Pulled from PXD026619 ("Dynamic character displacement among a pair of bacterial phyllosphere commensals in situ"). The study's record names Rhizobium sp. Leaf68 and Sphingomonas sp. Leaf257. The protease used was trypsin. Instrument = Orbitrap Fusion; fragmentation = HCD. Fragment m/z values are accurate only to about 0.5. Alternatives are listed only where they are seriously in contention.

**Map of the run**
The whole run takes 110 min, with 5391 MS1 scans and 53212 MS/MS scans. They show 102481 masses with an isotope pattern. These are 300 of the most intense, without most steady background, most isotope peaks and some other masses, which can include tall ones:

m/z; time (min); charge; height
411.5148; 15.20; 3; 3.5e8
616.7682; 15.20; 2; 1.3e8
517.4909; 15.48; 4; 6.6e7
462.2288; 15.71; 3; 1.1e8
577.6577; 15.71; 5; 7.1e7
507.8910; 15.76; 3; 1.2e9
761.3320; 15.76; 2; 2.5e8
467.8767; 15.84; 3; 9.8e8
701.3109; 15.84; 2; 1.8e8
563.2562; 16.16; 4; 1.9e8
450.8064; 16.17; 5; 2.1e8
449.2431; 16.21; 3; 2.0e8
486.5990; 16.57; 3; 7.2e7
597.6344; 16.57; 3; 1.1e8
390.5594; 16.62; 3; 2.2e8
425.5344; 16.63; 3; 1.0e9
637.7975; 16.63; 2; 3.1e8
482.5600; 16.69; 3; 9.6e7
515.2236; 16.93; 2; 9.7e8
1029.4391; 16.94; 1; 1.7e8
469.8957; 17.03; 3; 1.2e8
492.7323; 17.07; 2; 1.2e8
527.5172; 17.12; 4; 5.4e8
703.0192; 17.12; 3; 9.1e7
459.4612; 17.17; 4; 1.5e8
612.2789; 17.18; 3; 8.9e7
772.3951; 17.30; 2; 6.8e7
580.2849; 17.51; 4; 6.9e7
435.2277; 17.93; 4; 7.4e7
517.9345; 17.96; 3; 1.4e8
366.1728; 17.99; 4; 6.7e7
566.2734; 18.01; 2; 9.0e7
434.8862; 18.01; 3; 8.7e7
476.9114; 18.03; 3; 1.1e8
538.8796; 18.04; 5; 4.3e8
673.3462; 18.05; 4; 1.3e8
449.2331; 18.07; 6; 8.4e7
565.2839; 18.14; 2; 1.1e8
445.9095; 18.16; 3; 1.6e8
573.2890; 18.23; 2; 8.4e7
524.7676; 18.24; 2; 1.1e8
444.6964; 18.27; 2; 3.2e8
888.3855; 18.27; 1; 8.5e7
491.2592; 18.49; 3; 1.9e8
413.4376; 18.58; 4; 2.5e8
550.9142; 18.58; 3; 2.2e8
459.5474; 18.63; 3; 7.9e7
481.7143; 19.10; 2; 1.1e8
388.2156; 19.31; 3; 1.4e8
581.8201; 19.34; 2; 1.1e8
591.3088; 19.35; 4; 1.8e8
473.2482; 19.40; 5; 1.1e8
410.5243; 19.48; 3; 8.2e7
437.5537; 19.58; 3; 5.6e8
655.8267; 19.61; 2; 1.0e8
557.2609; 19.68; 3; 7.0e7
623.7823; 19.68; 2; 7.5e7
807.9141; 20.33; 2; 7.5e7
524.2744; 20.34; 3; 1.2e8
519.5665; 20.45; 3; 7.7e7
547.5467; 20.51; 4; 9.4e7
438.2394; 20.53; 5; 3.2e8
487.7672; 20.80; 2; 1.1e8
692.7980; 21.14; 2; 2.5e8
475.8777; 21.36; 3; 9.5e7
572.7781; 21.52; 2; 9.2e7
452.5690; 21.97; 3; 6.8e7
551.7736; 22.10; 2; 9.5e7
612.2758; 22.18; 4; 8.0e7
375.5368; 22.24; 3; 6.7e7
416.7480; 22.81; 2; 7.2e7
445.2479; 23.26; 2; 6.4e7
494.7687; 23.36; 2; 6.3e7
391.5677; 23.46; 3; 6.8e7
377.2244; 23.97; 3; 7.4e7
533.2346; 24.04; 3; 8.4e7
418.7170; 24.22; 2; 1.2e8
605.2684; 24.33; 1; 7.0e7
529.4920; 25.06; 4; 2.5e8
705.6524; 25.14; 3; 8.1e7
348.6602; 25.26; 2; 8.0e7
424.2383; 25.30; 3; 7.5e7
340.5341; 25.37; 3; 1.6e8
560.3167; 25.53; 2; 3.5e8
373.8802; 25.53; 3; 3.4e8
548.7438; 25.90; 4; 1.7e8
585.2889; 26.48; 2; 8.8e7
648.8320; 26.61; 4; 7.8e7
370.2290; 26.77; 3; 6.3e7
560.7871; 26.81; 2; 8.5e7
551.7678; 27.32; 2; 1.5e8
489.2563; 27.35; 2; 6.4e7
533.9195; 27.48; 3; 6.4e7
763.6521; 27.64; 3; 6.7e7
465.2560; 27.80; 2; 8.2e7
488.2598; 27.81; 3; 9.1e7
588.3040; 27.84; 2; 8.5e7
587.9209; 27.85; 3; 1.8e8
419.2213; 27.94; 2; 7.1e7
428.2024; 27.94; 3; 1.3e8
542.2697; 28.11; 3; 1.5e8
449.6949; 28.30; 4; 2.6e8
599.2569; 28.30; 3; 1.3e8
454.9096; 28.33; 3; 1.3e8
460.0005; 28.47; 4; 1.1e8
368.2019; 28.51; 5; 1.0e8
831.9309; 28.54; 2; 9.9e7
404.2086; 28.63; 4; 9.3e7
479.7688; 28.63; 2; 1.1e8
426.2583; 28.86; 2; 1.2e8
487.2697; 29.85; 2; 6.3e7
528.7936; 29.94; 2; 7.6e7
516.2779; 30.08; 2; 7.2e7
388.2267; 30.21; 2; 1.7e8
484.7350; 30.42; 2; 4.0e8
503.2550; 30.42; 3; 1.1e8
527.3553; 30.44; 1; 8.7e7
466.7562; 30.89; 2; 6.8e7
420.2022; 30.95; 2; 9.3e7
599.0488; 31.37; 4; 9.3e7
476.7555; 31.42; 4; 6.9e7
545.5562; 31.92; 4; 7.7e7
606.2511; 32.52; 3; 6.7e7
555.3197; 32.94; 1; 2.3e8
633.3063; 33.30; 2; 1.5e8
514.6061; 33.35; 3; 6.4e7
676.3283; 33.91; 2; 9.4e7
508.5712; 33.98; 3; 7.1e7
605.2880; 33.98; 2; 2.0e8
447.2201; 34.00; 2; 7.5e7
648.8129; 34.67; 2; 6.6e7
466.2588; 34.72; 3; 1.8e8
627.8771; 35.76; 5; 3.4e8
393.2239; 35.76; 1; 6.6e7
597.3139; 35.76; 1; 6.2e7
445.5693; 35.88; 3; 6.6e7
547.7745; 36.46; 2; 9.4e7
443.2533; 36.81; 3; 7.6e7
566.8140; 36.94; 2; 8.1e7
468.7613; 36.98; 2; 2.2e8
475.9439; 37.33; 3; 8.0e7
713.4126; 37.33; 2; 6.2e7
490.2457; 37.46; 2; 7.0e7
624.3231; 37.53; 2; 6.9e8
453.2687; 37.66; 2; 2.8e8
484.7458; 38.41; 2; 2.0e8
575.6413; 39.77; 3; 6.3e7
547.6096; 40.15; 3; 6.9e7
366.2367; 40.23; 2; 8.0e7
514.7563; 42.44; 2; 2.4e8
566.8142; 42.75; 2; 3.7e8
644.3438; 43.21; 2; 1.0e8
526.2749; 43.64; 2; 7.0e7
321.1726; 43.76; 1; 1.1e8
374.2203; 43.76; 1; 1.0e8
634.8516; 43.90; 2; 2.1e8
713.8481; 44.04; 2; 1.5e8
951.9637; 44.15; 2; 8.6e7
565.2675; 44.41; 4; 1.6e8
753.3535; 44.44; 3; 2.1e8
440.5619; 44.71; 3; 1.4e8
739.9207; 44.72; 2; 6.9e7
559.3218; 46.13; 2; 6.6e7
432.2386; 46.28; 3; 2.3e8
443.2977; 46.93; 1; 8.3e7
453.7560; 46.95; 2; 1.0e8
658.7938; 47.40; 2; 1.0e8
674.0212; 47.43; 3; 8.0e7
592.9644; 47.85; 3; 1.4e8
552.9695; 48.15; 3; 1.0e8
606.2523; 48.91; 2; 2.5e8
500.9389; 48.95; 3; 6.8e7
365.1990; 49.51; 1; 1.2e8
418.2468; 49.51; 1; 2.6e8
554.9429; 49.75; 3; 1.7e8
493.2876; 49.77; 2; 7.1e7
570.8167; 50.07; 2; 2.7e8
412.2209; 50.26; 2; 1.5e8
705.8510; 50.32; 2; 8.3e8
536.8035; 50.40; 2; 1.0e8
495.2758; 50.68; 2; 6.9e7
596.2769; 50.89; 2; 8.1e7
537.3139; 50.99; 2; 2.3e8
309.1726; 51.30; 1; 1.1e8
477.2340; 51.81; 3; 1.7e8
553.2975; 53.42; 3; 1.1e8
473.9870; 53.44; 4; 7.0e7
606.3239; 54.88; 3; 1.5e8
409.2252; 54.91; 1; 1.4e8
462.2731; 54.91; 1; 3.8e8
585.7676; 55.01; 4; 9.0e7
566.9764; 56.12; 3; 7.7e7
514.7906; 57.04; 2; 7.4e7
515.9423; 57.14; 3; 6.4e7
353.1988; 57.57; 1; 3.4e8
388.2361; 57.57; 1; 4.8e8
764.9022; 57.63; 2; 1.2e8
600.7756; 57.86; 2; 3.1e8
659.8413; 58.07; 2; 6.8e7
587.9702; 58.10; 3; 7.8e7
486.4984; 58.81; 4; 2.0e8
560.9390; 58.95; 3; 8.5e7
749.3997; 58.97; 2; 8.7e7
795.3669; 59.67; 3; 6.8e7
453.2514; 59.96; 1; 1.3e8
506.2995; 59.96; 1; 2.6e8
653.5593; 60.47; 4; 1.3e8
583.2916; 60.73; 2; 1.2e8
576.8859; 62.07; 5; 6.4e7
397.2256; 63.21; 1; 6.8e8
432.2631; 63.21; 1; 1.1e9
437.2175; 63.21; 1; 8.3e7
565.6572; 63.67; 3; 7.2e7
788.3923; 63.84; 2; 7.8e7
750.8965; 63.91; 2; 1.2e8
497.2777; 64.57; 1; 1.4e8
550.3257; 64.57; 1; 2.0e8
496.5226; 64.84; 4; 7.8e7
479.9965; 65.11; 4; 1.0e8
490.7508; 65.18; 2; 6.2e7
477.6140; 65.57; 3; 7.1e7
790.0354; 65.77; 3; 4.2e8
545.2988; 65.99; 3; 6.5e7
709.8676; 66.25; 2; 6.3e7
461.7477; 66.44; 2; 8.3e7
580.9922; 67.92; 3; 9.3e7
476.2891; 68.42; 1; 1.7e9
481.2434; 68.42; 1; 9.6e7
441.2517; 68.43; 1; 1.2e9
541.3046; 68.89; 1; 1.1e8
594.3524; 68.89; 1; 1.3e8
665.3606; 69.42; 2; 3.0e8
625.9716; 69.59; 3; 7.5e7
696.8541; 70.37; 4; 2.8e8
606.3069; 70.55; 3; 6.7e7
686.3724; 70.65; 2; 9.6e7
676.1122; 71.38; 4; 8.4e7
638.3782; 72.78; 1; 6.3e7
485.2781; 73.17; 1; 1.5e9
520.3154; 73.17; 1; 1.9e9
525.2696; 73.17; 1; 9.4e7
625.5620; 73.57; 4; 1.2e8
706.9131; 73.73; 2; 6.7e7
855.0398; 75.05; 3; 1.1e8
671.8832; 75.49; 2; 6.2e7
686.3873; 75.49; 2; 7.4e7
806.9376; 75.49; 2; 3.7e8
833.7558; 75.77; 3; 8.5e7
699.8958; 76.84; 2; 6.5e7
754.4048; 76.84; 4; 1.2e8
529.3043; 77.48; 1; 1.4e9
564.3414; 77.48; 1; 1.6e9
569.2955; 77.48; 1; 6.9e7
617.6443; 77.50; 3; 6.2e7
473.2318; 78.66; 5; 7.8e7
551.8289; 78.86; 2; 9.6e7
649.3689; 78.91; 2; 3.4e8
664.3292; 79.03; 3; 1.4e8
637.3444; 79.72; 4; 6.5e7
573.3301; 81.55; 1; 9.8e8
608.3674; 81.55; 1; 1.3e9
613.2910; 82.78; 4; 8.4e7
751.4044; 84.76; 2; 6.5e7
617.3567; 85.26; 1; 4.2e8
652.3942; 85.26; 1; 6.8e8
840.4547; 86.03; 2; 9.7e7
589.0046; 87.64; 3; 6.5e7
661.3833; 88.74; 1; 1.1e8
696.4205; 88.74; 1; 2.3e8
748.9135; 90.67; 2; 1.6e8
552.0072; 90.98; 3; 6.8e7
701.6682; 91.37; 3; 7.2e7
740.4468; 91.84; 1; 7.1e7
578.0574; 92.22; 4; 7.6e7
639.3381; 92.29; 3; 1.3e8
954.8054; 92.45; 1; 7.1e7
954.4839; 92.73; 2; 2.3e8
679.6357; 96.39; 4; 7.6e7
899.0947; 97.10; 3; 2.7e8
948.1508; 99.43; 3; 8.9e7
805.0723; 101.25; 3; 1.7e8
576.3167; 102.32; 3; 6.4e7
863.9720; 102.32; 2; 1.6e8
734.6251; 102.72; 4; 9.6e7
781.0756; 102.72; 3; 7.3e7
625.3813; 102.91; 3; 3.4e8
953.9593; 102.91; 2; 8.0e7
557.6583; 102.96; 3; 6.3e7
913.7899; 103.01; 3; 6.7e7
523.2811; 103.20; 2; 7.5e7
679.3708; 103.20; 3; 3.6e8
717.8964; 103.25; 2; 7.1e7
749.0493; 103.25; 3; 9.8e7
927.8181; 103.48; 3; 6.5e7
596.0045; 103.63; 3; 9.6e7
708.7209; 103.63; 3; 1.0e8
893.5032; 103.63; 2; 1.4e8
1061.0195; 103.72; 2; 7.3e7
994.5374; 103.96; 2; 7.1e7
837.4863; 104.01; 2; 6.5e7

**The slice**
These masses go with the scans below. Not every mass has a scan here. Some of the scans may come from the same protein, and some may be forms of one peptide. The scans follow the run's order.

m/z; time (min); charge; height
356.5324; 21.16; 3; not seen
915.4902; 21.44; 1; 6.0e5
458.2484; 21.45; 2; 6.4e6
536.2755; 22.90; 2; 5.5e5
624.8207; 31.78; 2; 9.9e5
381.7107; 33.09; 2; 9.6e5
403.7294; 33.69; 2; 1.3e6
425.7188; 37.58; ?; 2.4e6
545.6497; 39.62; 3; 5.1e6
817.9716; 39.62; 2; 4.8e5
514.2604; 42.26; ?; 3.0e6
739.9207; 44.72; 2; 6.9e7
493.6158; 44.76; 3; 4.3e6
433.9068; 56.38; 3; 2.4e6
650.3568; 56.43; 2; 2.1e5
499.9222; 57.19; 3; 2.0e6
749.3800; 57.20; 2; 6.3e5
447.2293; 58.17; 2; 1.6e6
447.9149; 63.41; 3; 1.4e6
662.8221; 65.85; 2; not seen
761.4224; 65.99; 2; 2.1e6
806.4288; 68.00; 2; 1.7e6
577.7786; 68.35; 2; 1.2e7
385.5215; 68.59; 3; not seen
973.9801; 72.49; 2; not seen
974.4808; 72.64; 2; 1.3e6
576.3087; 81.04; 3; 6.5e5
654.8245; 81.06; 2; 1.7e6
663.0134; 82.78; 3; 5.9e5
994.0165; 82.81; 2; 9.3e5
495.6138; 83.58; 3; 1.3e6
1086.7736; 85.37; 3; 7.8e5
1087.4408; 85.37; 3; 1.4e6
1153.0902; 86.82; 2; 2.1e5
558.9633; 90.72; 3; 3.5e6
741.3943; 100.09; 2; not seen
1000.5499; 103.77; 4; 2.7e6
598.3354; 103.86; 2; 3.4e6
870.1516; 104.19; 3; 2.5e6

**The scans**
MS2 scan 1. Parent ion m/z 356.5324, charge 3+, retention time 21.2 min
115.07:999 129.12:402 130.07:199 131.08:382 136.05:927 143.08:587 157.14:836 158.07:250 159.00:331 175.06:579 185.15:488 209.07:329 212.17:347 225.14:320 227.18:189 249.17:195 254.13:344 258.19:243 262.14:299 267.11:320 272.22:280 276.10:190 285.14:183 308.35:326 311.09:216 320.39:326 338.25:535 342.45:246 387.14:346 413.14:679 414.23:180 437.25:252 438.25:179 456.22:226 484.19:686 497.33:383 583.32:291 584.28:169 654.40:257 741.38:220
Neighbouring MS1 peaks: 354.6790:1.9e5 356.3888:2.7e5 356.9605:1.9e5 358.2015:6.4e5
Rank 1: no reliable match

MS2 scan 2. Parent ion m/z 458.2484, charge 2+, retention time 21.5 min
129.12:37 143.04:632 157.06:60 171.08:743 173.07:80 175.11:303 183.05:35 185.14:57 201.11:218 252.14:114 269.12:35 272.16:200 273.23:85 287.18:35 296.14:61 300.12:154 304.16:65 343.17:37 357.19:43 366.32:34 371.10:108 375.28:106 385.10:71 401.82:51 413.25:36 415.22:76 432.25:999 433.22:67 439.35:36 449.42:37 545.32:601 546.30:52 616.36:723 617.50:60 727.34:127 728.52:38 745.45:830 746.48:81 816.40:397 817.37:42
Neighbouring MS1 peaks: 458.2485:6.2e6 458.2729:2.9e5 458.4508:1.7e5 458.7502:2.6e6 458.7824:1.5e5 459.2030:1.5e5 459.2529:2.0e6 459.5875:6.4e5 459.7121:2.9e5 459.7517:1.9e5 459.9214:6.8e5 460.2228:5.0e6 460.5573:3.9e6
Rank 1: VAEALGAER
Est. probability: 99%
Ions assigned: 143.04 [a2+], 157.06 [y1-H2O+], 171.08 [b2+], 175.11 [y1+], 272.16 [a3+], 287.18 [y2-NH3+], 300.12 [b3+], 304.16 [y2+], 343.17 [a4+], 357.19 [y3-H2O+], 371.10 [b4+], 375.28 [y3+], 415.22 [y4-NH3+], 432.25 [y4+], 433.22 [y4+ iso1], 449.42 [prec-H2O++], 545.32 [y5+], 546.30 [y5+ iso1], 616.36 [y6+], 617.50 [y6+ iso1], 727.34 [y7-H2O+], 728.52 [y7-H2O+ iso1], 745.45 [y7+], 746.48 [y7+ iso1], 816.40 [y8+], 817.37 [y8+ iso1]

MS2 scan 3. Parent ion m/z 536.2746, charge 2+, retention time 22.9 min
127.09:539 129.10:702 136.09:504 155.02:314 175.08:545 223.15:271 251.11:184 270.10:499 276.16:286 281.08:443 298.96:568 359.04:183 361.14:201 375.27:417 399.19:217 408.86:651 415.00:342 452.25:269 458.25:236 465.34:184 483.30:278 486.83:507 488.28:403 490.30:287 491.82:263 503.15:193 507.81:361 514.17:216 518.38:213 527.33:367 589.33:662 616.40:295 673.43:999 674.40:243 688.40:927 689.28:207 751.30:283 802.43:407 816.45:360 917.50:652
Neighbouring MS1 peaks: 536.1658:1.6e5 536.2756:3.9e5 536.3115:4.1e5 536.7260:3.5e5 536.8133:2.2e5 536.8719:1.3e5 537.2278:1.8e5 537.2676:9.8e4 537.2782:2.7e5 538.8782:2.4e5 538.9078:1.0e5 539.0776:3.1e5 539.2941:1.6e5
Rank 1: GPDEGQIVTR
Est. probability: 99%
Ions assigned: 127.09 [a2+], 155.02 [b2+], 175.08 [y1+], 270.10 [b3+], 276.16 [y2+], 375.27 [y3+], 399.19 [b4+], 488.28 [y4+], 507.81 [y9++], 527.33 [prec-H2O++], 616.40 [y5+], 673.43 [y6+], 674.40 [y6+ iso1], 802.43 [y7+], 917.50 [y8+]

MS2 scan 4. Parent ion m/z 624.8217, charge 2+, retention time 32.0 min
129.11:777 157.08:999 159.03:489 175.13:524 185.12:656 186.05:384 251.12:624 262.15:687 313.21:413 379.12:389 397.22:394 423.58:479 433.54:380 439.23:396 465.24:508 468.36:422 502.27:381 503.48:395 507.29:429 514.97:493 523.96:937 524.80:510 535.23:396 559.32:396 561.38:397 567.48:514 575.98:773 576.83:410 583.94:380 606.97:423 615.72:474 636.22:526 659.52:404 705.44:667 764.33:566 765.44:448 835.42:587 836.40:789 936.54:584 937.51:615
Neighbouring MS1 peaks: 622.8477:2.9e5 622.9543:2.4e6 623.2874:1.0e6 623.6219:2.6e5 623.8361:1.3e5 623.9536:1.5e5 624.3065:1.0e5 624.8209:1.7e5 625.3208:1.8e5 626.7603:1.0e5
Rank 1: ALQTAQEQFGR
Est. probability: 99%
Ions assigned: 157.08 [a2+ or y1-H2O+], 175.13 [y1+], 185.12 [b2+], 313.21 [b3+], 379.12 [y3+], 397.22 [b4-NH3+], 507.29 [y4+], 615.72 [prec-H2O++], 636.22 [y5+], 764.33 [y6+], 835.42 [y7+], 936.54 [y8+]

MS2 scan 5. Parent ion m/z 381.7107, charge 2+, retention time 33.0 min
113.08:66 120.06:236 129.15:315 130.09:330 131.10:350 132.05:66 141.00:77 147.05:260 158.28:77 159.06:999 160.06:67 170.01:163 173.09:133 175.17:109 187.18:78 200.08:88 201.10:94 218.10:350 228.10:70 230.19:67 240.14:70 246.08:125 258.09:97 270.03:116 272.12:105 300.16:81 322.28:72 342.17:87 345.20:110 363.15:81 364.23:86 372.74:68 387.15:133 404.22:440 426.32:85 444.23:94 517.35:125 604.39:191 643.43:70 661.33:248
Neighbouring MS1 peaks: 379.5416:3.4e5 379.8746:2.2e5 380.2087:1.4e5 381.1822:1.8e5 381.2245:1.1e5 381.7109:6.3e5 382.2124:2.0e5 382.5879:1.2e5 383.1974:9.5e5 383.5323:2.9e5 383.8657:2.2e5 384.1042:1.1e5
Rank 1: TGSLWAK
Est. probability: 99%
Ions assigned: 129.15 [y1-H2O+], 130.09 [y1-NH3+], 131.10 [a2+], 141.00 [b2-H2O+], 147.05 [y1+], 200.08 [y2-H2O+], 201.10 [y2-NH3+], 218.10 [y2+ or a3+], 228.10 [b3-H2O+], 246.08 [b3+], 322.28 [y6-H2O++], 372.74 [prec-H2O++], 387.15 [y3-NH3+], 404.22 [y3+], 517.35 [y4+], 604.39 [y5+], 643.43 [y6-H2O+], 661.33 [y6+]

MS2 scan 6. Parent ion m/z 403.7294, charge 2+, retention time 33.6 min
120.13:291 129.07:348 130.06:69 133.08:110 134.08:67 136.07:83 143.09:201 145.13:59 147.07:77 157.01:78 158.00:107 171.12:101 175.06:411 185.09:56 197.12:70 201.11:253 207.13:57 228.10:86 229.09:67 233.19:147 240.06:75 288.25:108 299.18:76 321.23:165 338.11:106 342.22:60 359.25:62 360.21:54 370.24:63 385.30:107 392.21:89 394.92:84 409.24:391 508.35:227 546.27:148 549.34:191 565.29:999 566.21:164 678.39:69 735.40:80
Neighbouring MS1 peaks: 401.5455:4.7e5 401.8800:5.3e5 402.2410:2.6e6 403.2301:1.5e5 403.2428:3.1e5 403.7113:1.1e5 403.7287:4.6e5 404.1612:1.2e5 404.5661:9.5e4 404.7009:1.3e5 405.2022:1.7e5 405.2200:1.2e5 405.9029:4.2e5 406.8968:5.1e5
Rank 1: AGLGVAYR
Est. probability: 99%
Ions assigned: 129.07 [b2+], 136.07 [imm. Y], 157.01 [y1-H2O+], 158.00 [y1-NH3+], 175.06 [y1+], 299.18 [b4+], 321.23 [y2-NH3+], 338.11 [y2+], 370.24 [a5+], 392.21 [y3-NH3+], 394.92 [prec-H2O++], 409.24 [y3+], 508.35 [y4+], 565.29 [y5+], 566.21 [y5+ iso1], 678.39 [y6+], 735.40 [y7+]

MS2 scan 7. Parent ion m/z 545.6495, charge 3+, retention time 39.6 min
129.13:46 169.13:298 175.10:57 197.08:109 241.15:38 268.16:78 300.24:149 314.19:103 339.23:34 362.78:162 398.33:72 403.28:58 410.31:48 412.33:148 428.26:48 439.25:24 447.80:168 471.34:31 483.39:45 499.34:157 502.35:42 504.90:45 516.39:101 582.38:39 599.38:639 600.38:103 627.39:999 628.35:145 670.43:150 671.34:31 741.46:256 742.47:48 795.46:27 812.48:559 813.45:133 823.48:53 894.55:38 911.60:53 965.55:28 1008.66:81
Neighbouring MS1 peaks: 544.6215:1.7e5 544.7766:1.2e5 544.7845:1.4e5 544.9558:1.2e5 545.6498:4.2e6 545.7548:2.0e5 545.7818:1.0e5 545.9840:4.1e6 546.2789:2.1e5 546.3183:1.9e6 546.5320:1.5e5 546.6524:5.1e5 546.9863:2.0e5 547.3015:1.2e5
Rank 1: RLASAQPVAAAPVVER
Est. probability: 99%
Ions assigned: 129.13 [a1+], 175.10 [y1+], 300.24 [y5++], 314.19 [b6++], 362.78 [b7++], 403.28 [y3+], 410.31 [b4-H2O+], 412.33 [b8++], 428.26 [b4+], 471.34 [a5+], 483.39 [b10++], 499.34 [b5+], 502.35 [y4+], 504.90 [y10++], 582.38 [y5-NH3+], 599.38 [y5+], 600.38 [y5+ iso1], 627.39 [b6+], 628.35 [b6+ iso1], 670.43 [y6+], 671.34 [y6+ iso1], 741.46 [y7+], 742.47 [y7+ iso1], 795.46 [y8-NH3+], 812.48 [y8+], 813.45 [y8+ iso1], 823.48 [b8+], 894.55 [b9+], 911.60 [y9+], 965.55 [b10+], 1008.66 [y10+]

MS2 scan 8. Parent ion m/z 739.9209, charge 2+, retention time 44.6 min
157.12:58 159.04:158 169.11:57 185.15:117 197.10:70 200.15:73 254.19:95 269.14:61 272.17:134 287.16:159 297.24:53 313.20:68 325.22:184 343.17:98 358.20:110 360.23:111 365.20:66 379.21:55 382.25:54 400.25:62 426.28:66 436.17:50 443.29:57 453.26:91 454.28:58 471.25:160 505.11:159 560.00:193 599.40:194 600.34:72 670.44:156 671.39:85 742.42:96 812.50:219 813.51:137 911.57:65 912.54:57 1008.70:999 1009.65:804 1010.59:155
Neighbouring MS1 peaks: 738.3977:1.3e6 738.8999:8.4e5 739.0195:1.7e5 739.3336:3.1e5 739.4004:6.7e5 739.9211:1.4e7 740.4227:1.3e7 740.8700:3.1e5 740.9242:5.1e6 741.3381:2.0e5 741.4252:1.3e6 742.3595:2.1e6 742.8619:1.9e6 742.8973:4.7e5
Against scan 7, this peptide measures about 156.10 Da lighter. Shared peaks include that scan's y5+, y6+, y8+, y9+, y10+ and y10++. Moved by the same mass: that scan's b4+ to 272.17 (b3+ here), b5+ to 343.17 (b4+ here), b6+ to 471.25 (b5+ here).
Rank 1: LASAQPVAAAPVVER
Est. probability: 99%
Ions assigned: 185.15 [b2+], 254.19 [b3-H2O+], 272.17 [b3+], 287.16 [y2-NH3+], 325.22 [b4-H2O+], 343.17 [b4+], 443.29 [a5+], 453.26 [b5-H2O+], 471.25 [b5+], 505.11 [y10++], 560.00 [y11-H2O++], 599.40 [y5+], 600.34 [y5+ iso1], 670.44 [y6+], 671.39 [y6+ iso1], 812.50 [y8+], 813.51 [y8+ iso1], 911.57 [y9+], 1008.70 [y10+], 1009.65 [y10+ iso1]

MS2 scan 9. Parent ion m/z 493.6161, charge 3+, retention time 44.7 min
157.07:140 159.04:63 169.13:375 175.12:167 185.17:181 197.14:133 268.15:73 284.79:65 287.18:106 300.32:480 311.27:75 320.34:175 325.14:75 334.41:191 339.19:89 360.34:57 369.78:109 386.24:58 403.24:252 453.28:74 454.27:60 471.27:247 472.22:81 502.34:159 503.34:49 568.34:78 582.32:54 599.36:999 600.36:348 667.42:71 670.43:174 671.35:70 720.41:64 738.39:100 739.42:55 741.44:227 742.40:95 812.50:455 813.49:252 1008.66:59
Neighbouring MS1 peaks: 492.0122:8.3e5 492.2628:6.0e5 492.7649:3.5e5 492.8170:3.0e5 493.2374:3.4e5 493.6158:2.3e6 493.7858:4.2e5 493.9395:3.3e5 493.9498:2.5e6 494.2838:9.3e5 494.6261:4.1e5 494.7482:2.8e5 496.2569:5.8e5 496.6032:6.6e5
The same neutral mass as scan 8, at another charge and at about the same time. The peaks in common include that scan's b2+, b5+, y5+, y6+, y8+ and y10+.
Rank 1: LASAQPVAAAPVVER
Est. probability: 99%
Ions assigned: 157.07 [a2+ or y1-H2O+], 175.12 [y1+], 185.17 [b2+], 284.79 [b6++], 287.18 [y2-NH3+], 300.32 [y5++], 334.41 [b7++], 369.78 [b8++], 386.24 [y3-NH3+], 403.24 [y3+], 453.28 [b5-H2O+], 471.27 [b5+], 472.22 [b5+ iso1], 502.34 [y4+], 503.34 [y4+ iso1], 568.34 [b6+], 582.32 [y5-NH3+], 599.36 [y5+], 600.36 [y5+ iso1], 667.42 [b7+], 670.43 [y6+], 671.35 [y6+ iso1], 720.41 [b8-H2O+], 738.39 [b8+], 739.42 [b8+ iso1], 741.44 [y7+], 742.40 [y7+ iso1], 812.50 [y8+], 813.49 [y8+ iso1], 1008.66 [y10+]

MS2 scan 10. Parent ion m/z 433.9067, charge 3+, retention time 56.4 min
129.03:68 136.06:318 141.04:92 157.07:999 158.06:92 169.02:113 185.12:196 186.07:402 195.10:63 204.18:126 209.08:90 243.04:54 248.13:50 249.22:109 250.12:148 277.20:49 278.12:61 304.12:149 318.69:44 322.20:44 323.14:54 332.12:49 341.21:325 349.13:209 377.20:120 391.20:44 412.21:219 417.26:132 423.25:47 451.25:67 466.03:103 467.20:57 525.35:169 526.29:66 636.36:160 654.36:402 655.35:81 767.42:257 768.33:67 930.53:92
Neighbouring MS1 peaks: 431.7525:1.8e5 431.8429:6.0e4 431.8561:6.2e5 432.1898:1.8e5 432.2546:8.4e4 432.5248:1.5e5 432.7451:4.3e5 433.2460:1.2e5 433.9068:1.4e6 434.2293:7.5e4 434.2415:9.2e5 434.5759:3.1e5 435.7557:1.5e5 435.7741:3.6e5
Rank 1: AIANYLEIAHGK
Est. probability: 99%
Ions assigned: 136.06 [imm. Y], 157.07 [a2+], 185.12 [b2+], 186.07 [y2-H2O+ or b4++], 204.18 [y2+], 318.69 [y6-H2O++], 323.14 [y3-H2O+], 341.21 [y3+], 349.13 [y9+++], 412.21 [y4+], 466.03 [y8++], 525.35 [y5+], 526.29 [y5+ iso1], 636.36 [y6-H2O+], 654.36 [y6+], 655.35 [y6+ iso1], 767.42 [y7+], 768.33 [y7+ iso1], 930.53 [y8+]

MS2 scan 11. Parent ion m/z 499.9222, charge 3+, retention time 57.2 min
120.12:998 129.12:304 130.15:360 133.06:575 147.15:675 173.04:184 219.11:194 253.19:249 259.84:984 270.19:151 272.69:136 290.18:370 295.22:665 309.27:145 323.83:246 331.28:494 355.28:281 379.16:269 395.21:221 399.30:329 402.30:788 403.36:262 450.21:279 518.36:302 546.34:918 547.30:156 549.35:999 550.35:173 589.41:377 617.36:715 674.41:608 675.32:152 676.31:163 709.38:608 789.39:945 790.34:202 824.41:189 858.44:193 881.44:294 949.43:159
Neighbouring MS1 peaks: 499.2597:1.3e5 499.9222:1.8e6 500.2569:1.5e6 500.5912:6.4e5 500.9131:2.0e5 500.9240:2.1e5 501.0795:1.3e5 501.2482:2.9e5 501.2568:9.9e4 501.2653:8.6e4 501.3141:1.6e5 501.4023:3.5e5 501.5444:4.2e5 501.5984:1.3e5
Rank 1: IREFAGDC(+57.02)FAAIK
Est. probability: 99%
Ions assigned: 120.12 [imm. F], 129.12 [y1-H2O+], 147.15 [y1+], 253.19 [b2-NH3+], 270.19 [b2+], 309.27 [b5++], 331.28 [y3+], 355.28 [y6++], 395.21 [b7++], 399.30 [b3+], 402.30 [y4+], 403.36 [y4+ iso1], 546.34 [b4+], 547.30 [b4+ iso1], 549.35 [y5+], 617.36 [b5+], 674.41 [b6+], 675.32 [b6+ iso1], 676.31 [b12++], 709.38 [y6+], 789.39 [b7+], 790.34 [b7+ iso1], 824.41 [y7+], 881.44 [y8+], 949.43 [b8+]

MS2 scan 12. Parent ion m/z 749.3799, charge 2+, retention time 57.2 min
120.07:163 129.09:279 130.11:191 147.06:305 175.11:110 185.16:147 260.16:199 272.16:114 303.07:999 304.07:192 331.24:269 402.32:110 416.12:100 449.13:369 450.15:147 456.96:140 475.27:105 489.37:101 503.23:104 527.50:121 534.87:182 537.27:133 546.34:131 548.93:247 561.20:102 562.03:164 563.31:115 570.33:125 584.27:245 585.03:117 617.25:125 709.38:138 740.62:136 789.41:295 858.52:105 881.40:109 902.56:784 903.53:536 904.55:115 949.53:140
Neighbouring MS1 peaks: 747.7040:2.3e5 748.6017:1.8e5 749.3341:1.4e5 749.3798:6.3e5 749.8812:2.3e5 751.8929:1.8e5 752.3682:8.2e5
The same neutral mass as scan 11, at another charge and at about the same time. Shared peaks include scan 11's b5+, b7+, b8+, y1+, y3+, y4+, y6+ and y8+.
Rank 1: IREFAGDC(+57.02)FAAIK
Est. probability: 99%
Ions assigned: 120.07 [imm. F], 129.09 [y1-H2O+], 147.06 [y1+], 260.16 [y2+], 331.24 [y3+], 402.32 [y4+], 475.27 [b8++], 546.34 [b4+], 548.93 [b9++], 584.27 [b10++], 617.25 [b5+], 709.38 [y6+], 740.62 [prec-H2O++], 789.41 [b7+], 881.40 [y8+], 949.53 [b8+]

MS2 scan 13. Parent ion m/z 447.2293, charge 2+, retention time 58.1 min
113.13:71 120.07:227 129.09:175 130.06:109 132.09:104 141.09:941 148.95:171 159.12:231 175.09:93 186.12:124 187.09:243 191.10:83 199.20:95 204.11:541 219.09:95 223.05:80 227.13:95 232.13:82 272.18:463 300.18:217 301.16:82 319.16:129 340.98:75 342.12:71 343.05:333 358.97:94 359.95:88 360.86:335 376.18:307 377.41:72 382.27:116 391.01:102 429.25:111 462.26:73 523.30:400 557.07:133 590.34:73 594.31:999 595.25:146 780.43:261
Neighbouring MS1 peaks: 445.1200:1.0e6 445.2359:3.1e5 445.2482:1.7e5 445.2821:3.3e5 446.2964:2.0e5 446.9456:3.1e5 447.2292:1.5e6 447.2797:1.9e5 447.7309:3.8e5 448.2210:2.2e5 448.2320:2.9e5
Rank 1: IWAFGDGK
Est. probability: 98%
Ions assigned: 120.07 [imm. F], 129.09 [y1-H2O+], 159.12 [imm. W], 186.12 [y2-H2O+], 187.09 [y2-NH3+], 204.11 [y2+], 272.18 [a2+], 300.18 [b2+], 319.16 [y3+], 376.18 [y4+], 523.30 [y5+], 594.31 [y6+], 595.25 [y6+ iso1], 780.43 [y7+]

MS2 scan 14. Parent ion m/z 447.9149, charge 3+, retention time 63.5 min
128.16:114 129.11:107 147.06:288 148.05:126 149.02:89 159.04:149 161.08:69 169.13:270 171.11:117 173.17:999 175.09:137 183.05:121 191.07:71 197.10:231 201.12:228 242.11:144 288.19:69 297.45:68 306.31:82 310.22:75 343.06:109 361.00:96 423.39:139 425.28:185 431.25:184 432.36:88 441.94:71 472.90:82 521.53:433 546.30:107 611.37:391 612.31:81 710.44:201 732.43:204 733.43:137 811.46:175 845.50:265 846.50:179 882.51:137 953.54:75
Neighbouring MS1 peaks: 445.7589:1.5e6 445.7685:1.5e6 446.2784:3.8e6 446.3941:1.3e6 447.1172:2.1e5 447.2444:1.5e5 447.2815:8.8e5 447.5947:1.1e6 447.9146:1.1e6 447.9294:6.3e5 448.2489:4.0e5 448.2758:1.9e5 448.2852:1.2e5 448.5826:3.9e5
Rank 1: SLTSAATVWHLR
Est. probability: 99%
Ions assigned: 159.04 [imm. W], 173.17 [a2+], 175.09 [y1+], 183.05 [b2-H2O+], 201.12 [b2+], 288.19 [y2+], 306.31 [y4++], 425.28 [y3+], 611.37 [y4+], 612.31 [y4+ iso1], 710.44 [y5+], 811.46 [y6+], 882.51 [y7+], 953.54 [y8+]

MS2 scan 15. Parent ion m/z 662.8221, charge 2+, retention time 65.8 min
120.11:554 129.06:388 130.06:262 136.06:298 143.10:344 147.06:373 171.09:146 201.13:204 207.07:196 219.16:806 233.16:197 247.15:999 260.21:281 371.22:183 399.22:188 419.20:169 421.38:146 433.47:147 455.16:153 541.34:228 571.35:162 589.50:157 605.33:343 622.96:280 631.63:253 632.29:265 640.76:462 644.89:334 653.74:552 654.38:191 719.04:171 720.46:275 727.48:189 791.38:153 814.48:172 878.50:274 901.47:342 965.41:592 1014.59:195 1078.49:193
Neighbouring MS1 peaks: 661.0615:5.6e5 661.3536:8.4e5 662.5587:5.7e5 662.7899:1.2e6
Rank 1: VFISSADWM(+15.99)PR
Est. probability: 99%
Ions assigned: 120.11 [imm. F], 219.16 [a2+], 247.15 [b2+], 419.20 [y3+], 605.33 [y4+ or b6+], 653.74 [prec-H2O++], 720.46 [b7+ or y5+], 791.38 [y6+], 878.50 [y7+], 965.41 [y8+], 1078.49 [y9+]

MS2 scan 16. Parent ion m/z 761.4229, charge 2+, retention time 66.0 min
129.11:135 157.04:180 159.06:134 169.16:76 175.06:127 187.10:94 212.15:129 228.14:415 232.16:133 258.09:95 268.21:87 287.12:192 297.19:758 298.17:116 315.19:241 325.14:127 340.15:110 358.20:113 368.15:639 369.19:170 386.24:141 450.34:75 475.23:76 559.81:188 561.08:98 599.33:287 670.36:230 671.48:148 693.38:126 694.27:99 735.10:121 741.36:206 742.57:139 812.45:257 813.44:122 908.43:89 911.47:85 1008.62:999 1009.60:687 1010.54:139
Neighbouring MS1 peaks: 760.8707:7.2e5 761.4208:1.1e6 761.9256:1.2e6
Compared with scan 8, the neutral mass is about 43.00 Da heavier. Shared peaks include scan 8's y5+, y6+, y8+, y9+ and y10+. Shifted by that mass: that scan's b2+ to 228.14, b3+ to 315.19, b4+ to 386.24.
Rank 1: (+43.01)-LASAQPVAAAPVVER
Est. probability: 90%
Ions assigned: 129.11 [a1+], 157.04 [b1+], 175.06 [y1+], 228.14 [b2+], 287.12 [a3+ or y2-NH3+], 297.19 [b3-H2O+], 315.19 [b3+], 358.20 [a4+], 368.15 [b4-H2O+], 369.19 [b4-H2O+ iso1], 386.24 [b4+], 599.33 [y5+], 670.36 [y6+], 693.38 [b7-NH3+], 741.36 [y7+], 812.45 [y8+], 813.44 [y8+ iso1], 911.47 [y9+], 1008.62 [y10+], 1009.60 [y10+ iso1]

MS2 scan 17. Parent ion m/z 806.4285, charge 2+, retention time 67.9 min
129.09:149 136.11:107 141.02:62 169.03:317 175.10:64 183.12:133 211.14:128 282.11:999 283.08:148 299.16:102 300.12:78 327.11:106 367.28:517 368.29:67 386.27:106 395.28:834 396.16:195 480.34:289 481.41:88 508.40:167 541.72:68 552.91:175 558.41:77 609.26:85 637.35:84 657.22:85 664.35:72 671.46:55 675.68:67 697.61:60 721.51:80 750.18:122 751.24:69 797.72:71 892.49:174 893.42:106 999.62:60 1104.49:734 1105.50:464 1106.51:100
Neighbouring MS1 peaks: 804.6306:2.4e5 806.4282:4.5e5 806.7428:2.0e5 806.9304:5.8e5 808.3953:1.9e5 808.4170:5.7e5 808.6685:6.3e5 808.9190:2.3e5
Rank 1: IPALLPDGNYATPNR
Est. probability: 99%
Ions assigned: 136.11 [imm. Y], 175.10 [y1+], 183.12 [a2+], 211.14 [b2+], 282.11 [b3+], 367.28 [a4+], 386.27 [y3+], 395.28 [b4+], 396.16 [b4+ iso1], 480.34 [a5+], 508.40 [b5+], 552.91 [y10++], 558.41 [y5+], 609.26 [y11++], 721.51 [y6+], 750.18 [y14++], 892.49 [y8+], 893.42 [y8+ iso1], 1104.49 [y10+], 1105.50 [y10+ iso1]

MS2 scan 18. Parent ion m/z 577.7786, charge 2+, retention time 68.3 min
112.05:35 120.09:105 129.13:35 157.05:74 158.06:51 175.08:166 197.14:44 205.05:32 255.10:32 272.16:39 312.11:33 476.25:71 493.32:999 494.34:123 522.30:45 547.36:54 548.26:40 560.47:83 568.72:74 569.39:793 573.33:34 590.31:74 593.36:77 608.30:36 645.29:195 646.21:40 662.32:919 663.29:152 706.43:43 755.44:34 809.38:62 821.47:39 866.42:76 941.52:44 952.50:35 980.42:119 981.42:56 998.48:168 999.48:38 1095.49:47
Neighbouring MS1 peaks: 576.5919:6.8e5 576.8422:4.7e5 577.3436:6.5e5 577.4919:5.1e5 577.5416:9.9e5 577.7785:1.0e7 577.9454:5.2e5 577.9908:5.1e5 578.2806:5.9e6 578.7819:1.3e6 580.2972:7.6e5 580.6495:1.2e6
Rank 1: RGWFDFGNR
Est. probability: 99%
Ions assigned: 120.09 [imm. F], 129.13 [a1+], 157.05 [y1-H2O+], 175.08 [y1+], 197.14 [b2-NH3+], 272.16 [y2-NH3+], 476.25 [y4-NH3+], 493.32 [y4+], 494.34 [y4+ iso1], 547.36 [b4+], 568.72 [prec-H2O++], 590.31 [y5-H2O+], 608.30 [y5+], 645.29 [b5-NH3+], 646.21 [b5-NH3+ iso1], 662.32 [b5+], 663.29 [b5+ iso1], 755.44 [y6+], 809.38 [b6+], 866.42 [b7+], 941.52 [y7+], 952.50 [a8+], 980.42 [b8+], 998.48 [y8+], 999.48 [y8+ iso1]

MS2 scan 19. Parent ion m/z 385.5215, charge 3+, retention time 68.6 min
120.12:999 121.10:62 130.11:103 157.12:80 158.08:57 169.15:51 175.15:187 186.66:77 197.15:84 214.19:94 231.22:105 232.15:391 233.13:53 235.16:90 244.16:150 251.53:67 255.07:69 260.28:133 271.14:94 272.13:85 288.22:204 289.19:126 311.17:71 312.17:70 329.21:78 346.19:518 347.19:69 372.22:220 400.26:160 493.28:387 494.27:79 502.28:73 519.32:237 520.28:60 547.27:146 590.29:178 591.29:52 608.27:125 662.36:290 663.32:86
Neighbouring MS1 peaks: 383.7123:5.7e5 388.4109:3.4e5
Same neutral mass as scan 18, in a different charge state and at about the same time. Shared peaks include that scan's b4+, b5+, y1+, y4+ and y5+.
Rank 1: RGWFDFGNR
Est. probability: 99%
Ions assigned: 120.12 [imm. F], 157.12 [y1-H2O+], 175.15 [y1+], 197.15 [b2-NH3+], 214.19 [b2+], 271.14 [y2-H2O+], 289.19 [y2+], 329.21 [y3-NH3+], 346.19 [y3+], 372.22 [a3+], 400.26 [b3+], 493.28 [y4+], 494.27 [y4+ iso1], 547.27 [b4+], 590.29 [y5-H2O+], 608.27 [y5+], 662.36 [b5+], 663.32 [b5+ iso1]

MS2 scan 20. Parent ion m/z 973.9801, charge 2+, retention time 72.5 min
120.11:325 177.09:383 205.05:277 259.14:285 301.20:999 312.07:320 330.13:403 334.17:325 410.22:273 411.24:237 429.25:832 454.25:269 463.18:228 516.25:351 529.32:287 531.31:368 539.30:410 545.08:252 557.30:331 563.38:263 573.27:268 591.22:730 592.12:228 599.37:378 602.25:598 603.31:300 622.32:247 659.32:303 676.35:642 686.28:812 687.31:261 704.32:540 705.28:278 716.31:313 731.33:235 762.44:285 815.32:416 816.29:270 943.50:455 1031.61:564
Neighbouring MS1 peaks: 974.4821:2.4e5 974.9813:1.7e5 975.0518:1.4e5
Rank 1: GFEEAGIPDPTAYAVKPQG
Est. probability: 99%
Ions assigned: 120.11 [imm. F], 177.09 [a2+], 205.05 [b2+], 301.20 [y3+], 334.17 [b3+], 429.25 [y4+], 463.18 [b4+], 516.25 [b5-H2O+ or y10++], 563.38 [a6+], 573.27 [b6-H2O+], 591.22 [b6+], 592.12 [b6+ iso1], 599.37 [y6+], 622.32 [y12++], 676.35 [a7+], 686.28 [b7-H2O+], 687.31 [b7-H2O+ iso1], 704.32 [b7+], 705.28 [b7+ iso1], 762.44 [y7+], 1031.61 [y10+]

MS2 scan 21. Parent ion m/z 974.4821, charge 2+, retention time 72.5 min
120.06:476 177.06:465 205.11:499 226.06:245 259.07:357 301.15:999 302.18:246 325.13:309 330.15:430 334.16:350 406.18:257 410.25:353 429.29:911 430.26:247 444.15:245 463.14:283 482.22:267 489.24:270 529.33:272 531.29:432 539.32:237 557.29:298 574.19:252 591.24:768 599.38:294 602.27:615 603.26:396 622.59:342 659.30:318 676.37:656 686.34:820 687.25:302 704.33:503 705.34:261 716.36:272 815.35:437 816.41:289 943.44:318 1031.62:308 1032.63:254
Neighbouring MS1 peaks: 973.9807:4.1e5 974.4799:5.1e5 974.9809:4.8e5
Rank 1: GFEEAGIPDPTAYAVKPQG with an M+1 precursor
Est. probability: 99%
Ions assigned: 120.06 [imm. F], 177.06 [a2+], 205.11 [b2+], 301.15 [y3+], 334.16 [b3+], 429.29 [y4+], 430.26 [y4+ iso1], 463.14 [b4+], 574.19 [b6-NH3+ or y11++], 591.24 [b6+], 599.38 [y6+], 622.59 [y12++], 676.37 [a7+], 686.34 [b7-H2O+], 687.25 [b7-H2O+ iso1], 704.33 [b7+], 705.34 [b7+ iso1], 1031.62 [y10+], 1032.63 [y10+ iso1]

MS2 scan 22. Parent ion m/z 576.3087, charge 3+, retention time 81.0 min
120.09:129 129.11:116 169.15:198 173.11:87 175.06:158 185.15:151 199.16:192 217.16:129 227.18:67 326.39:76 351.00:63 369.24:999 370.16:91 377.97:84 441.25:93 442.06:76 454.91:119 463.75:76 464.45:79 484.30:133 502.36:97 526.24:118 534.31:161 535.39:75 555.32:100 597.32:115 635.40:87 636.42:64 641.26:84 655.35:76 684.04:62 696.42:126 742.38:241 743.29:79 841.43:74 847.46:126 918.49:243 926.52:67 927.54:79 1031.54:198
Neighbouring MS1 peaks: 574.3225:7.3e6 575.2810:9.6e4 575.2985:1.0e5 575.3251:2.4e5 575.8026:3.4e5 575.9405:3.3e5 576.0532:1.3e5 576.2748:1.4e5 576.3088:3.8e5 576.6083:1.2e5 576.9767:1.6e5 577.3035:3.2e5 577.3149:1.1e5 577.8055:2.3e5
Rank 1: AELDRFDAIVLDPPR
Est. probability: 95%
Ions assigned: 120.09 [imm. F], 173.11 [a2+], 175.06 [y1+], 185.15 [y3++], 369.24 [y3+], 370.16 [y3+ iso1], 441.25 [y8++], 484.30 [y4+], 597.32 [y5+], 696.42 [y6+], 847.46 [b7+], 918.49 [b8+], 1031.54 [b9+]

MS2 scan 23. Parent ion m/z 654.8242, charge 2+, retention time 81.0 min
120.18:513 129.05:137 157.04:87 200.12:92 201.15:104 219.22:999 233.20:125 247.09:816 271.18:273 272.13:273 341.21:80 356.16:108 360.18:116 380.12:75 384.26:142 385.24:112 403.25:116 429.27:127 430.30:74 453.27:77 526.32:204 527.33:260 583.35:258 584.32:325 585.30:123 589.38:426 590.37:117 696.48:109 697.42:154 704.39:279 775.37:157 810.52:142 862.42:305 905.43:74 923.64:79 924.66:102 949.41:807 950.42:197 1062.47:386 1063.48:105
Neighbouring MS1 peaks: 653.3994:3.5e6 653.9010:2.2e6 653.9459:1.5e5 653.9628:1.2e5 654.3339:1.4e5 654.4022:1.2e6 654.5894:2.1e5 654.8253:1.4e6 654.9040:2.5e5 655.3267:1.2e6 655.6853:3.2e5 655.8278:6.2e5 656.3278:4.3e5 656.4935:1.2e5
Compared with scan 15, this peptide measures about 16.00 Da lighter. Shared peaks include that scan's b2+. Moved by the same mass: scan 15's y3+ to 403.25, y6+ to 775.37, y7+ to 862.42, y8+ to 949.41, y9+ to 1062.47.
Rank 1: VFISSADWMPR
Est. probability: 99%
Ions assigned: 120.18 [imm. F], 157.04 [y1-H2O+], 219.22 [a2+], 247.09 [b2+], 272.13 [y2+], 360.18 [b3+], 403.25 [y3+], 429.27 [b4-H2O+], 589.38 [y4+], 590.37 [y4+ iso1], 704.39 [y5+], 775.37 [y6+], 862.42 [y7+], 949.41 [y8+], 950.42 [y8+ iso1], 1062.47 [y9+], 1063.48 [y9+ iso1]

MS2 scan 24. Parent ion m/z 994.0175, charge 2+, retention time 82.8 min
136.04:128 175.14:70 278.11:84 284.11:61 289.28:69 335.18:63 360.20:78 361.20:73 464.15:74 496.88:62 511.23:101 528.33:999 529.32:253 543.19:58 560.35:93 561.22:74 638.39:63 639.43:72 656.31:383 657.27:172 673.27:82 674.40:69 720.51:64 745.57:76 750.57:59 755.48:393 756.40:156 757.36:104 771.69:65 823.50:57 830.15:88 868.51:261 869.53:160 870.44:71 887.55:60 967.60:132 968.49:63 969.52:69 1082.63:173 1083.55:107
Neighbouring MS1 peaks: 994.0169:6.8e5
Rank 1: GGYGQDLTLDVIVQPAANR
Est. probability: 99%
Ions assigned: 136.04 [imm. Y], 175.14 [y1+], 278.11 [b3+], 289.28 [y2+], 335.18 [b4+], 360.20 [y3+], 511.23 [y5-NH3+], 528.33 [y5+], 529.32 [y5+ iso1], 560.35 [b6-H2O+], 638.39 [y6-H2O+], 639.43 [y6-NH3+], 656.31 [y6+], 657.27 [y6+ iso1], 673.27 [b7-H2O+], 755.48 [y7+], 756.40 [y7+ iso1], 868.51 [y8+], 869.53 [y8+ iso1], 887.55 [b9-H2O+], 967.60 [y9+], 968.49 [y9+ iso1], 1082.63 [y10+], 1083.55 [y10+ iso1]

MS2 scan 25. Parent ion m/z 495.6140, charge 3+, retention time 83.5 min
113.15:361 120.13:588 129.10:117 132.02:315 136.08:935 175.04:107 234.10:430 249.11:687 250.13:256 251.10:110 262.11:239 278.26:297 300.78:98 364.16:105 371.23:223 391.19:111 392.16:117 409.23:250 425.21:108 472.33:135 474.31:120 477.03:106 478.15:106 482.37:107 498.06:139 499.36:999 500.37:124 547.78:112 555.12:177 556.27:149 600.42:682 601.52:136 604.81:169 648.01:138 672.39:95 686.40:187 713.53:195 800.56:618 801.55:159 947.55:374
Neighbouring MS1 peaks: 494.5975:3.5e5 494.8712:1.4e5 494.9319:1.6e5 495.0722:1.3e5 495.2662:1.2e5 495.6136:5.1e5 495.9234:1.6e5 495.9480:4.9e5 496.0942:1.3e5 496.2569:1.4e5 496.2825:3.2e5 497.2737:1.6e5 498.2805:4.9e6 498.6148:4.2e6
Rank 1: LYNFFSITPVRK
Est. probability: 99%
Ions assigned: 120.13 [imm. F], 129.10 [y1-H2O+], 136.08 [imm. Y], 249.11 [a2+], 300.78 [y5++], 391.19 [b3+], 474.31 [y8++], 482.37 [y4-NH3+], 499.36 [y4+], 500.37 [y4+ iso1], 547.78 [y9++], 600.42 [y5+], 601.52 [y5+ iso1], 604.81 [y10++], 686.40 [y11++], 713.53 [y6+], 800.56 [y7+], 801.55 [y7+ iso1], 947.55 [y8+]

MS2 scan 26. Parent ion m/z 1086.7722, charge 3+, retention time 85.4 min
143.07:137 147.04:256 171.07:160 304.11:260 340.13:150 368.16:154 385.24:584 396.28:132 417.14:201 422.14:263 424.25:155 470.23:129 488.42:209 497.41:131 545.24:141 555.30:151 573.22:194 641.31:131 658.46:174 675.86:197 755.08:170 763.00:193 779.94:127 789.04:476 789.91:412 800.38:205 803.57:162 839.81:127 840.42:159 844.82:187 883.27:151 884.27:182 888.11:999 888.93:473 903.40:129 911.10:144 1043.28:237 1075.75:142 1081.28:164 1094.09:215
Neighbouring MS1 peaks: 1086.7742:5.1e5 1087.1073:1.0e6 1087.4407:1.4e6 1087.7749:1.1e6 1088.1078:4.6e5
Rank 1: LGVDMGISWSC(+57.02)YDPTPEGLHC(+57.02)GEC(+57.02)DSC(+57.02)R
Est. probability: 90%
Ions assigned: 143.07 [a2+], 171.07 [b2+], 385.24 [b4+], 422.14 [y3+], 545.24 [a6+], 555.30 [b6-H2O+], 573.22 [b6+], 675.86 [y11++], 789.04 [y13++], 839.81 [y14++], 883.27 [y7+], 888.11 [y15++], 1043.28 [y8+]

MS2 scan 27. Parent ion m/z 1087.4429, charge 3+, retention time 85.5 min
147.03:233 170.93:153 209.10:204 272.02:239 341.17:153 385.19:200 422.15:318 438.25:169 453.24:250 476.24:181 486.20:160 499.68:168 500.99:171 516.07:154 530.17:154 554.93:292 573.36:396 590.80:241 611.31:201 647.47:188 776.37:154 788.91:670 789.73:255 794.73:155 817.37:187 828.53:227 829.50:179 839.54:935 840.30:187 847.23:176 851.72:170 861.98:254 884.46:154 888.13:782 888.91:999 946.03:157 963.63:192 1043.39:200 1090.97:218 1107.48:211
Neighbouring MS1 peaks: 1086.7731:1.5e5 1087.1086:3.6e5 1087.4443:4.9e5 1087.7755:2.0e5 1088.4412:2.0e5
Rank 1: LGVDMGISWSC(+57.02)YDPTPEGLHC(+57.02)GEC(+57.02)DSC(+57.02)R with an M+2 precursor
Est. probability: 90%
Ions assigned: 170.93 [b2+], 385.19 [b4+], 422.15 [y3+], 516.07 [b5+], 573.36 [b6+], 590.80 [y9++], 647.47 [y10++], 788.91 [y13++], 839.54 [y14++], 888.13 [y15++], 1043.39 [y8+]

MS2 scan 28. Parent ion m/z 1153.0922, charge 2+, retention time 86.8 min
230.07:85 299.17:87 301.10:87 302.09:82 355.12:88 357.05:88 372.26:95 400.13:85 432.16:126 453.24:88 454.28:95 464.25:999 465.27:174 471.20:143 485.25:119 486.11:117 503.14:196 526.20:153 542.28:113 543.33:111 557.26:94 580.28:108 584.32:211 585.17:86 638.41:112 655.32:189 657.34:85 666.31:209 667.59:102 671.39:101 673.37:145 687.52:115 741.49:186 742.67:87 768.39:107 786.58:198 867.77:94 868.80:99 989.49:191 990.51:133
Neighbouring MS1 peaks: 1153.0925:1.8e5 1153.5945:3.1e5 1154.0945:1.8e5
Rank 1: MATQAVALVSDAGTPLISDPGYK
Est. probability: 90%
Ions assigned: 432.16 [b4+], 464.25 [y4+], 465.27 [y4+ iso1], 485.25 [b5-H2O+], 503.14 [b5+], 584.32 [b6-H2O+], 655.32 [b7-H2O+], 666.31 [y6+], 667.59 [y13++], 673.37 [b7+], 768.39 [b8-H2O+], 989.49 [y9+], 990.51 [y9+ iso1]

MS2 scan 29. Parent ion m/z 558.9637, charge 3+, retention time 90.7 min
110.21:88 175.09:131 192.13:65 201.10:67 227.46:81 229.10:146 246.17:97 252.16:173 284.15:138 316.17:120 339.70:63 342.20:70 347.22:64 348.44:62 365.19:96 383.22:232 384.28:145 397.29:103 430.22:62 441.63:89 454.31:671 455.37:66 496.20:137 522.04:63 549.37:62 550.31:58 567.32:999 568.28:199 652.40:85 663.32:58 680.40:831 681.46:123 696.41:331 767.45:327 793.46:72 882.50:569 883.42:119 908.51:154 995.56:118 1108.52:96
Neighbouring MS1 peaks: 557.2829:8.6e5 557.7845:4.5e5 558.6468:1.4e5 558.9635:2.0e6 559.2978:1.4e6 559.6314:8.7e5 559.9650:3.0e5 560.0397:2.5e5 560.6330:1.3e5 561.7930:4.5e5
Rank 1: HNLMALIDAEIAHAR
Est. probability: 99%
Ions assigned: 175.09 [y1+], 192.13 [y3++], 229.10 [y2-NH3+], 246.17 [y2+], 252.16 [b2+], 284.15 [b5++ or y5++], 347.22 [b3-H2O+], 365.19 [b3+], 383.22 [y3+], 397.29 [b7++], 441.63 [y8++], 454.31 [y4+], 455.37 [y4+ iso1], 496.20 [b4+], 567.32 [y5+ or b5+], 652.40 [a6+], 663.32 [b6-NH3+], 680.40 [b6+], 681.46 [b6+ iso1], 696.41 [y6+], 767.45 [y7+], 793.46 [b7+], 882.50 [y8+], 883.42 [y8+ iso1], 908.51 [b8+], 995.56 [y9+], 1108.52 [b10+]

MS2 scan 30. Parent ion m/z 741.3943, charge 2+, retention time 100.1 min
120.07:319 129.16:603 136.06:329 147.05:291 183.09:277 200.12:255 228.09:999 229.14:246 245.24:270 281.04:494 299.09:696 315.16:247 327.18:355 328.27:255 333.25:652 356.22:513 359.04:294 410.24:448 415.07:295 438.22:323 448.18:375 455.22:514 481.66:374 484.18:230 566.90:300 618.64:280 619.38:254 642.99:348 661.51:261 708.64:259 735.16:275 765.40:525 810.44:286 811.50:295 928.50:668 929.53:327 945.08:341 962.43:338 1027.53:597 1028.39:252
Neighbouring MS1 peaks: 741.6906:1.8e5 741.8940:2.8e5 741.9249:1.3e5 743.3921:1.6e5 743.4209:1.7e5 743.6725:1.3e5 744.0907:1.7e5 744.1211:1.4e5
Rank 1: AGVQVVYGFIDWK
Est. probability: 99%
Ions assigned: 120.07 [imm. F], 129.16 [b2+ or y1-H2O+], 136.06 [imm. Y], 147.05 [y1+], 200.12 [a3+], 228.09 [b3+], 315.16 [y2-H2O+], 333.25 [y2+], 356.22 [b4+], 438.22 [b5-NH3+], 448.18 [y3+], 455.22 [b5+], 765.40 [y6+], 928.50 [y7+], 929.53 [y7+ iso1], 1027.53 [y8+], 1028.39 [y8+ iso1]

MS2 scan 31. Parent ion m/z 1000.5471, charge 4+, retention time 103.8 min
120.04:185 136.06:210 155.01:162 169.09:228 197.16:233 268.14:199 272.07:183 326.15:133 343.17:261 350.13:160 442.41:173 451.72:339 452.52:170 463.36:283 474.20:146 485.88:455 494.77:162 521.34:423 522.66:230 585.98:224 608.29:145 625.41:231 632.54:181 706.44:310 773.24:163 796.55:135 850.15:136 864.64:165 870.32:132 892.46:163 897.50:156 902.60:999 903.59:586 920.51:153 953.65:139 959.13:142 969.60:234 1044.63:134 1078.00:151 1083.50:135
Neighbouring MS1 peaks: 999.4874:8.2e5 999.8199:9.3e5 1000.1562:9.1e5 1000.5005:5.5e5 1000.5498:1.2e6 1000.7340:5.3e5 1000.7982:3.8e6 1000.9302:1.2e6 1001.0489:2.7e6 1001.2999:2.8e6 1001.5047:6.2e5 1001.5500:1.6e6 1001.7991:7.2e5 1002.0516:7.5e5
Rank 1: HIVLPLDLSAFGGSALTADIDVPKDGVQPGIPVTYVPAR
Est. probability: 90%
Ions assigned: 120.04 [imm. F], 136.06 [imm. Y], 326.15 [y3-NH3+], 343.17 [y3+], 350.13 [b3+], 442.41 [y4+], 451.72 [y8++ or b8++], 463.36 [b4+], 494.77 [b9++], 632.54 [b12++], 706.44 [y6+], 796.55 [b16++], 897.50 [y17++], 902.60 [y8+], 903.59 [y8+ iso1]

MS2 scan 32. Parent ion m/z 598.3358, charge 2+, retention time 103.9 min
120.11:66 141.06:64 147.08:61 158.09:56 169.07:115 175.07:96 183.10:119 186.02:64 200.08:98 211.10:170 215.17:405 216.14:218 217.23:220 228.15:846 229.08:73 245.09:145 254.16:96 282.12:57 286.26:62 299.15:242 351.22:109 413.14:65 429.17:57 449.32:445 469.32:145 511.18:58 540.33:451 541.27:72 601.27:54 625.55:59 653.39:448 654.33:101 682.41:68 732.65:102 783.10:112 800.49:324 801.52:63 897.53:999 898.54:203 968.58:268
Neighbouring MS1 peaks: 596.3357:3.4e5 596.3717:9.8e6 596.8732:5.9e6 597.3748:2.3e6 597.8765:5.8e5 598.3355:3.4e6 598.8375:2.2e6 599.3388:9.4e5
Rank 1: LNAPFIAFFR
Est. probability: 99%
Ions assigned: 120.11 [imm. F], 158.09 [y1-NH3+], 175.07 [y1+], 200.08 [a2+], 211.10 [b2-NH3+], 228.15 [b2+], 282.12 [b3-NH3+], 299.15 [b3+], 449.32 [y7++], 469.32 [y3+], 540.33 [y4+], 541.27 [y4+ iso1], 653.39 [y5+], 654.33 [y5+ iso1], 800.49 [y6+], 801.52 [y6+ iso1], 897.53 [y7+], 898.54 [y7+ iso1], 968.58 [y8+]

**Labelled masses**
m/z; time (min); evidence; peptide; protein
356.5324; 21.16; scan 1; unassigned; -
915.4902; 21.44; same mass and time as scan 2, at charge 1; VAEALGAER; queC
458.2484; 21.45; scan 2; VAEALGAER; queC
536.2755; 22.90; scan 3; GPDEGQIVTR; Lipoprotein (A0ABU5LV32)
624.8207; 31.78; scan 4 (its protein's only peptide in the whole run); ALQTAQEQFGR; hemW (rests on one peptide)
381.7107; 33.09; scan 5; TGSLWAK; ppk
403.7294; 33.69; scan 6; AGLGVAYR; serB
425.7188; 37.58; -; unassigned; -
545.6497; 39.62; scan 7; RLASAQPVAAAPVVER; Uncharacterized protein (A0ABU5LTY7)
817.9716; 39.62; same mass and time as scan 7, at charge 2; RLASAQPVAAAPVVER; Uncharacterized protein (A0ABU5LTY7)
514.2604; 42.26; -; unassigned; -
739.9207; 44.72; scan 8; LASAQPVAAAPVVER; Uncharacterized protein (A0ABU5LTY7)
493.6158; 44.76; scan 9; LASAQPVAAAPVVER; Uncharacterized protein (A0ABU5LTY7)
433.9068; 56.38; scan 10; AIANYLEIAHGK; serB
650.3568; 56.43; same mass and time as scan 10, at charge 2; AIANYLEIAHGK; serB
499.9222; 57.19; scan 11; IREFAGDC(+57.02)FAAIK; ppk
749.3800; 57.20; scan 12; IREFAGDC(+57.02)FAAIK; ppk
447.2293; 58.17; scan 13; IWAFGDGK; ppk
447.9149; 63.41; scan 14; SLTSAATVWHLR; Lipoprotein (A0ABU5LV32)
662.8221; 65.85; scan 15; VFISSADWM(+15.99)PR; ppk
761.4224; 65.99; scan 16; (+43.01)-LASAQPVAAAPVVER; Uncharacterized protein (A0ABU5LTY7)
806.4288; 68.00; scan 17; IPALLPDGNYATPNR; Lipoprotein (A0ABU5LV32)
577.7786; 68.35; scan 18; RGWFDFGNR; Uncharacterized protein (A0ABU5LTY7)
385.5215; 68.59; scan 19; RGWFDFGNR; Uncharacterized protein (A0ABU5LTY7)
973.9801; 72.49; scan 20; GFEEAGIPDPTAYAVKPQG; queC
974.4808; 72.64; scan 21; GFEEAGIPDPTAYAVKPQG with an M+1 precursor; queC
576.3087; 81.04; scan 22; AELDRFDAIVLDPPR; Class I SAM-dependent RNA methyltransferase (A0A7Y7URK3)
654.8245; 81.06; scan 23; VFISSADWMPR; ppk
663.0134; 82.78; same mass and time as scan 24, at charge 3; GGYGQDLTLDVIVQPAANR; serB
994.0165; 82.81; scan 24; GGYGQDLTLDVIVQPAANR; serB
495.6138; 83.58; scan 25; LYNFFSITPVRK; Lipoprotein (A0ABU5LV32)
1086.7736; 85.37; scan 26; LGVDMGISWSC(+57.02)YDPTPEGLHC(+57.02)GEC(+57.02)DSC(+57.02)R; queC
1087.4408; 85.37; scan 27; LGVDMGISWSC(+57.02)YDPTPEGLHC(+57.02)GEC(+57.02)DSC(+57.02)R with an M+2 precursor; queC
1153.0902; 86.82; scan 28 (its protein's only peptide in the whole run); MATQAVALVSDAGTPLISDPGYK; rsmI (rests on one peptide)
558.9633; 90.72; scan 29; HNLMALIDAEIAHAR; ppk
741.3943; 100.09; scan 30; AGVQVVYGFIDWK; ppk
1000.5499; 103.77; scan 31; HIVLPLDLSAFGGSALTADIDVPKDGVQPGIPVTYVPAR; queC
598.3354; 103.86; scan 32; LNAPFIAFFR; Lipoprotein (A0ABU5LV32)
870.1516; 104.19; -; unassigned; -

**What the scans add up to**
- Scans 2, 20, 21, 26, 27 and 31: 4 peptides of 7-cyano-7-deazaguanine synthase (queC, A0ABU5LU65, Sphingomonas sanguinis). These scans cover residues 53-100, 181-208 and 213-231 of its 231 residues.
- Scans 3, 14, 17, 25 and 32: 5 peptides of Lipoprotein (N4G62_17305, A0ABU5LV32, Sphingomonas sanguinis). These scans cover residues 55-81, 93-102, 143-154 and 186-195 of its 265 residues.
- Scans 5, 11, 12, 13, 15, 23, 29 and 30: 6 peptides of Polyphosphate kinase (ppk, A0ABU5LLJ1, Sphingomonas sanguinis). These scans cover residues 336-348, 432-444, 523-537, 541-547, 606-613 and 622-632 of its 722 residues.
- Scans 6, 10 and 24: 3 peptides of Phosphoserine phosphatase (serB, A0ABU5LRP5, Sphingomonas sanguinis). These scans cover residues 62-80, 196-207 and 256-263 of its 298 residues.
- Scans 7, 8, 9, 16, 18 and 19: 3 peptides of Uncharacterized protein (N4G62_15305, A0ABU5LTY7, Sphingomonas sanguinis). These scans cover residues 71-86 and 111-119 of its 124 residues.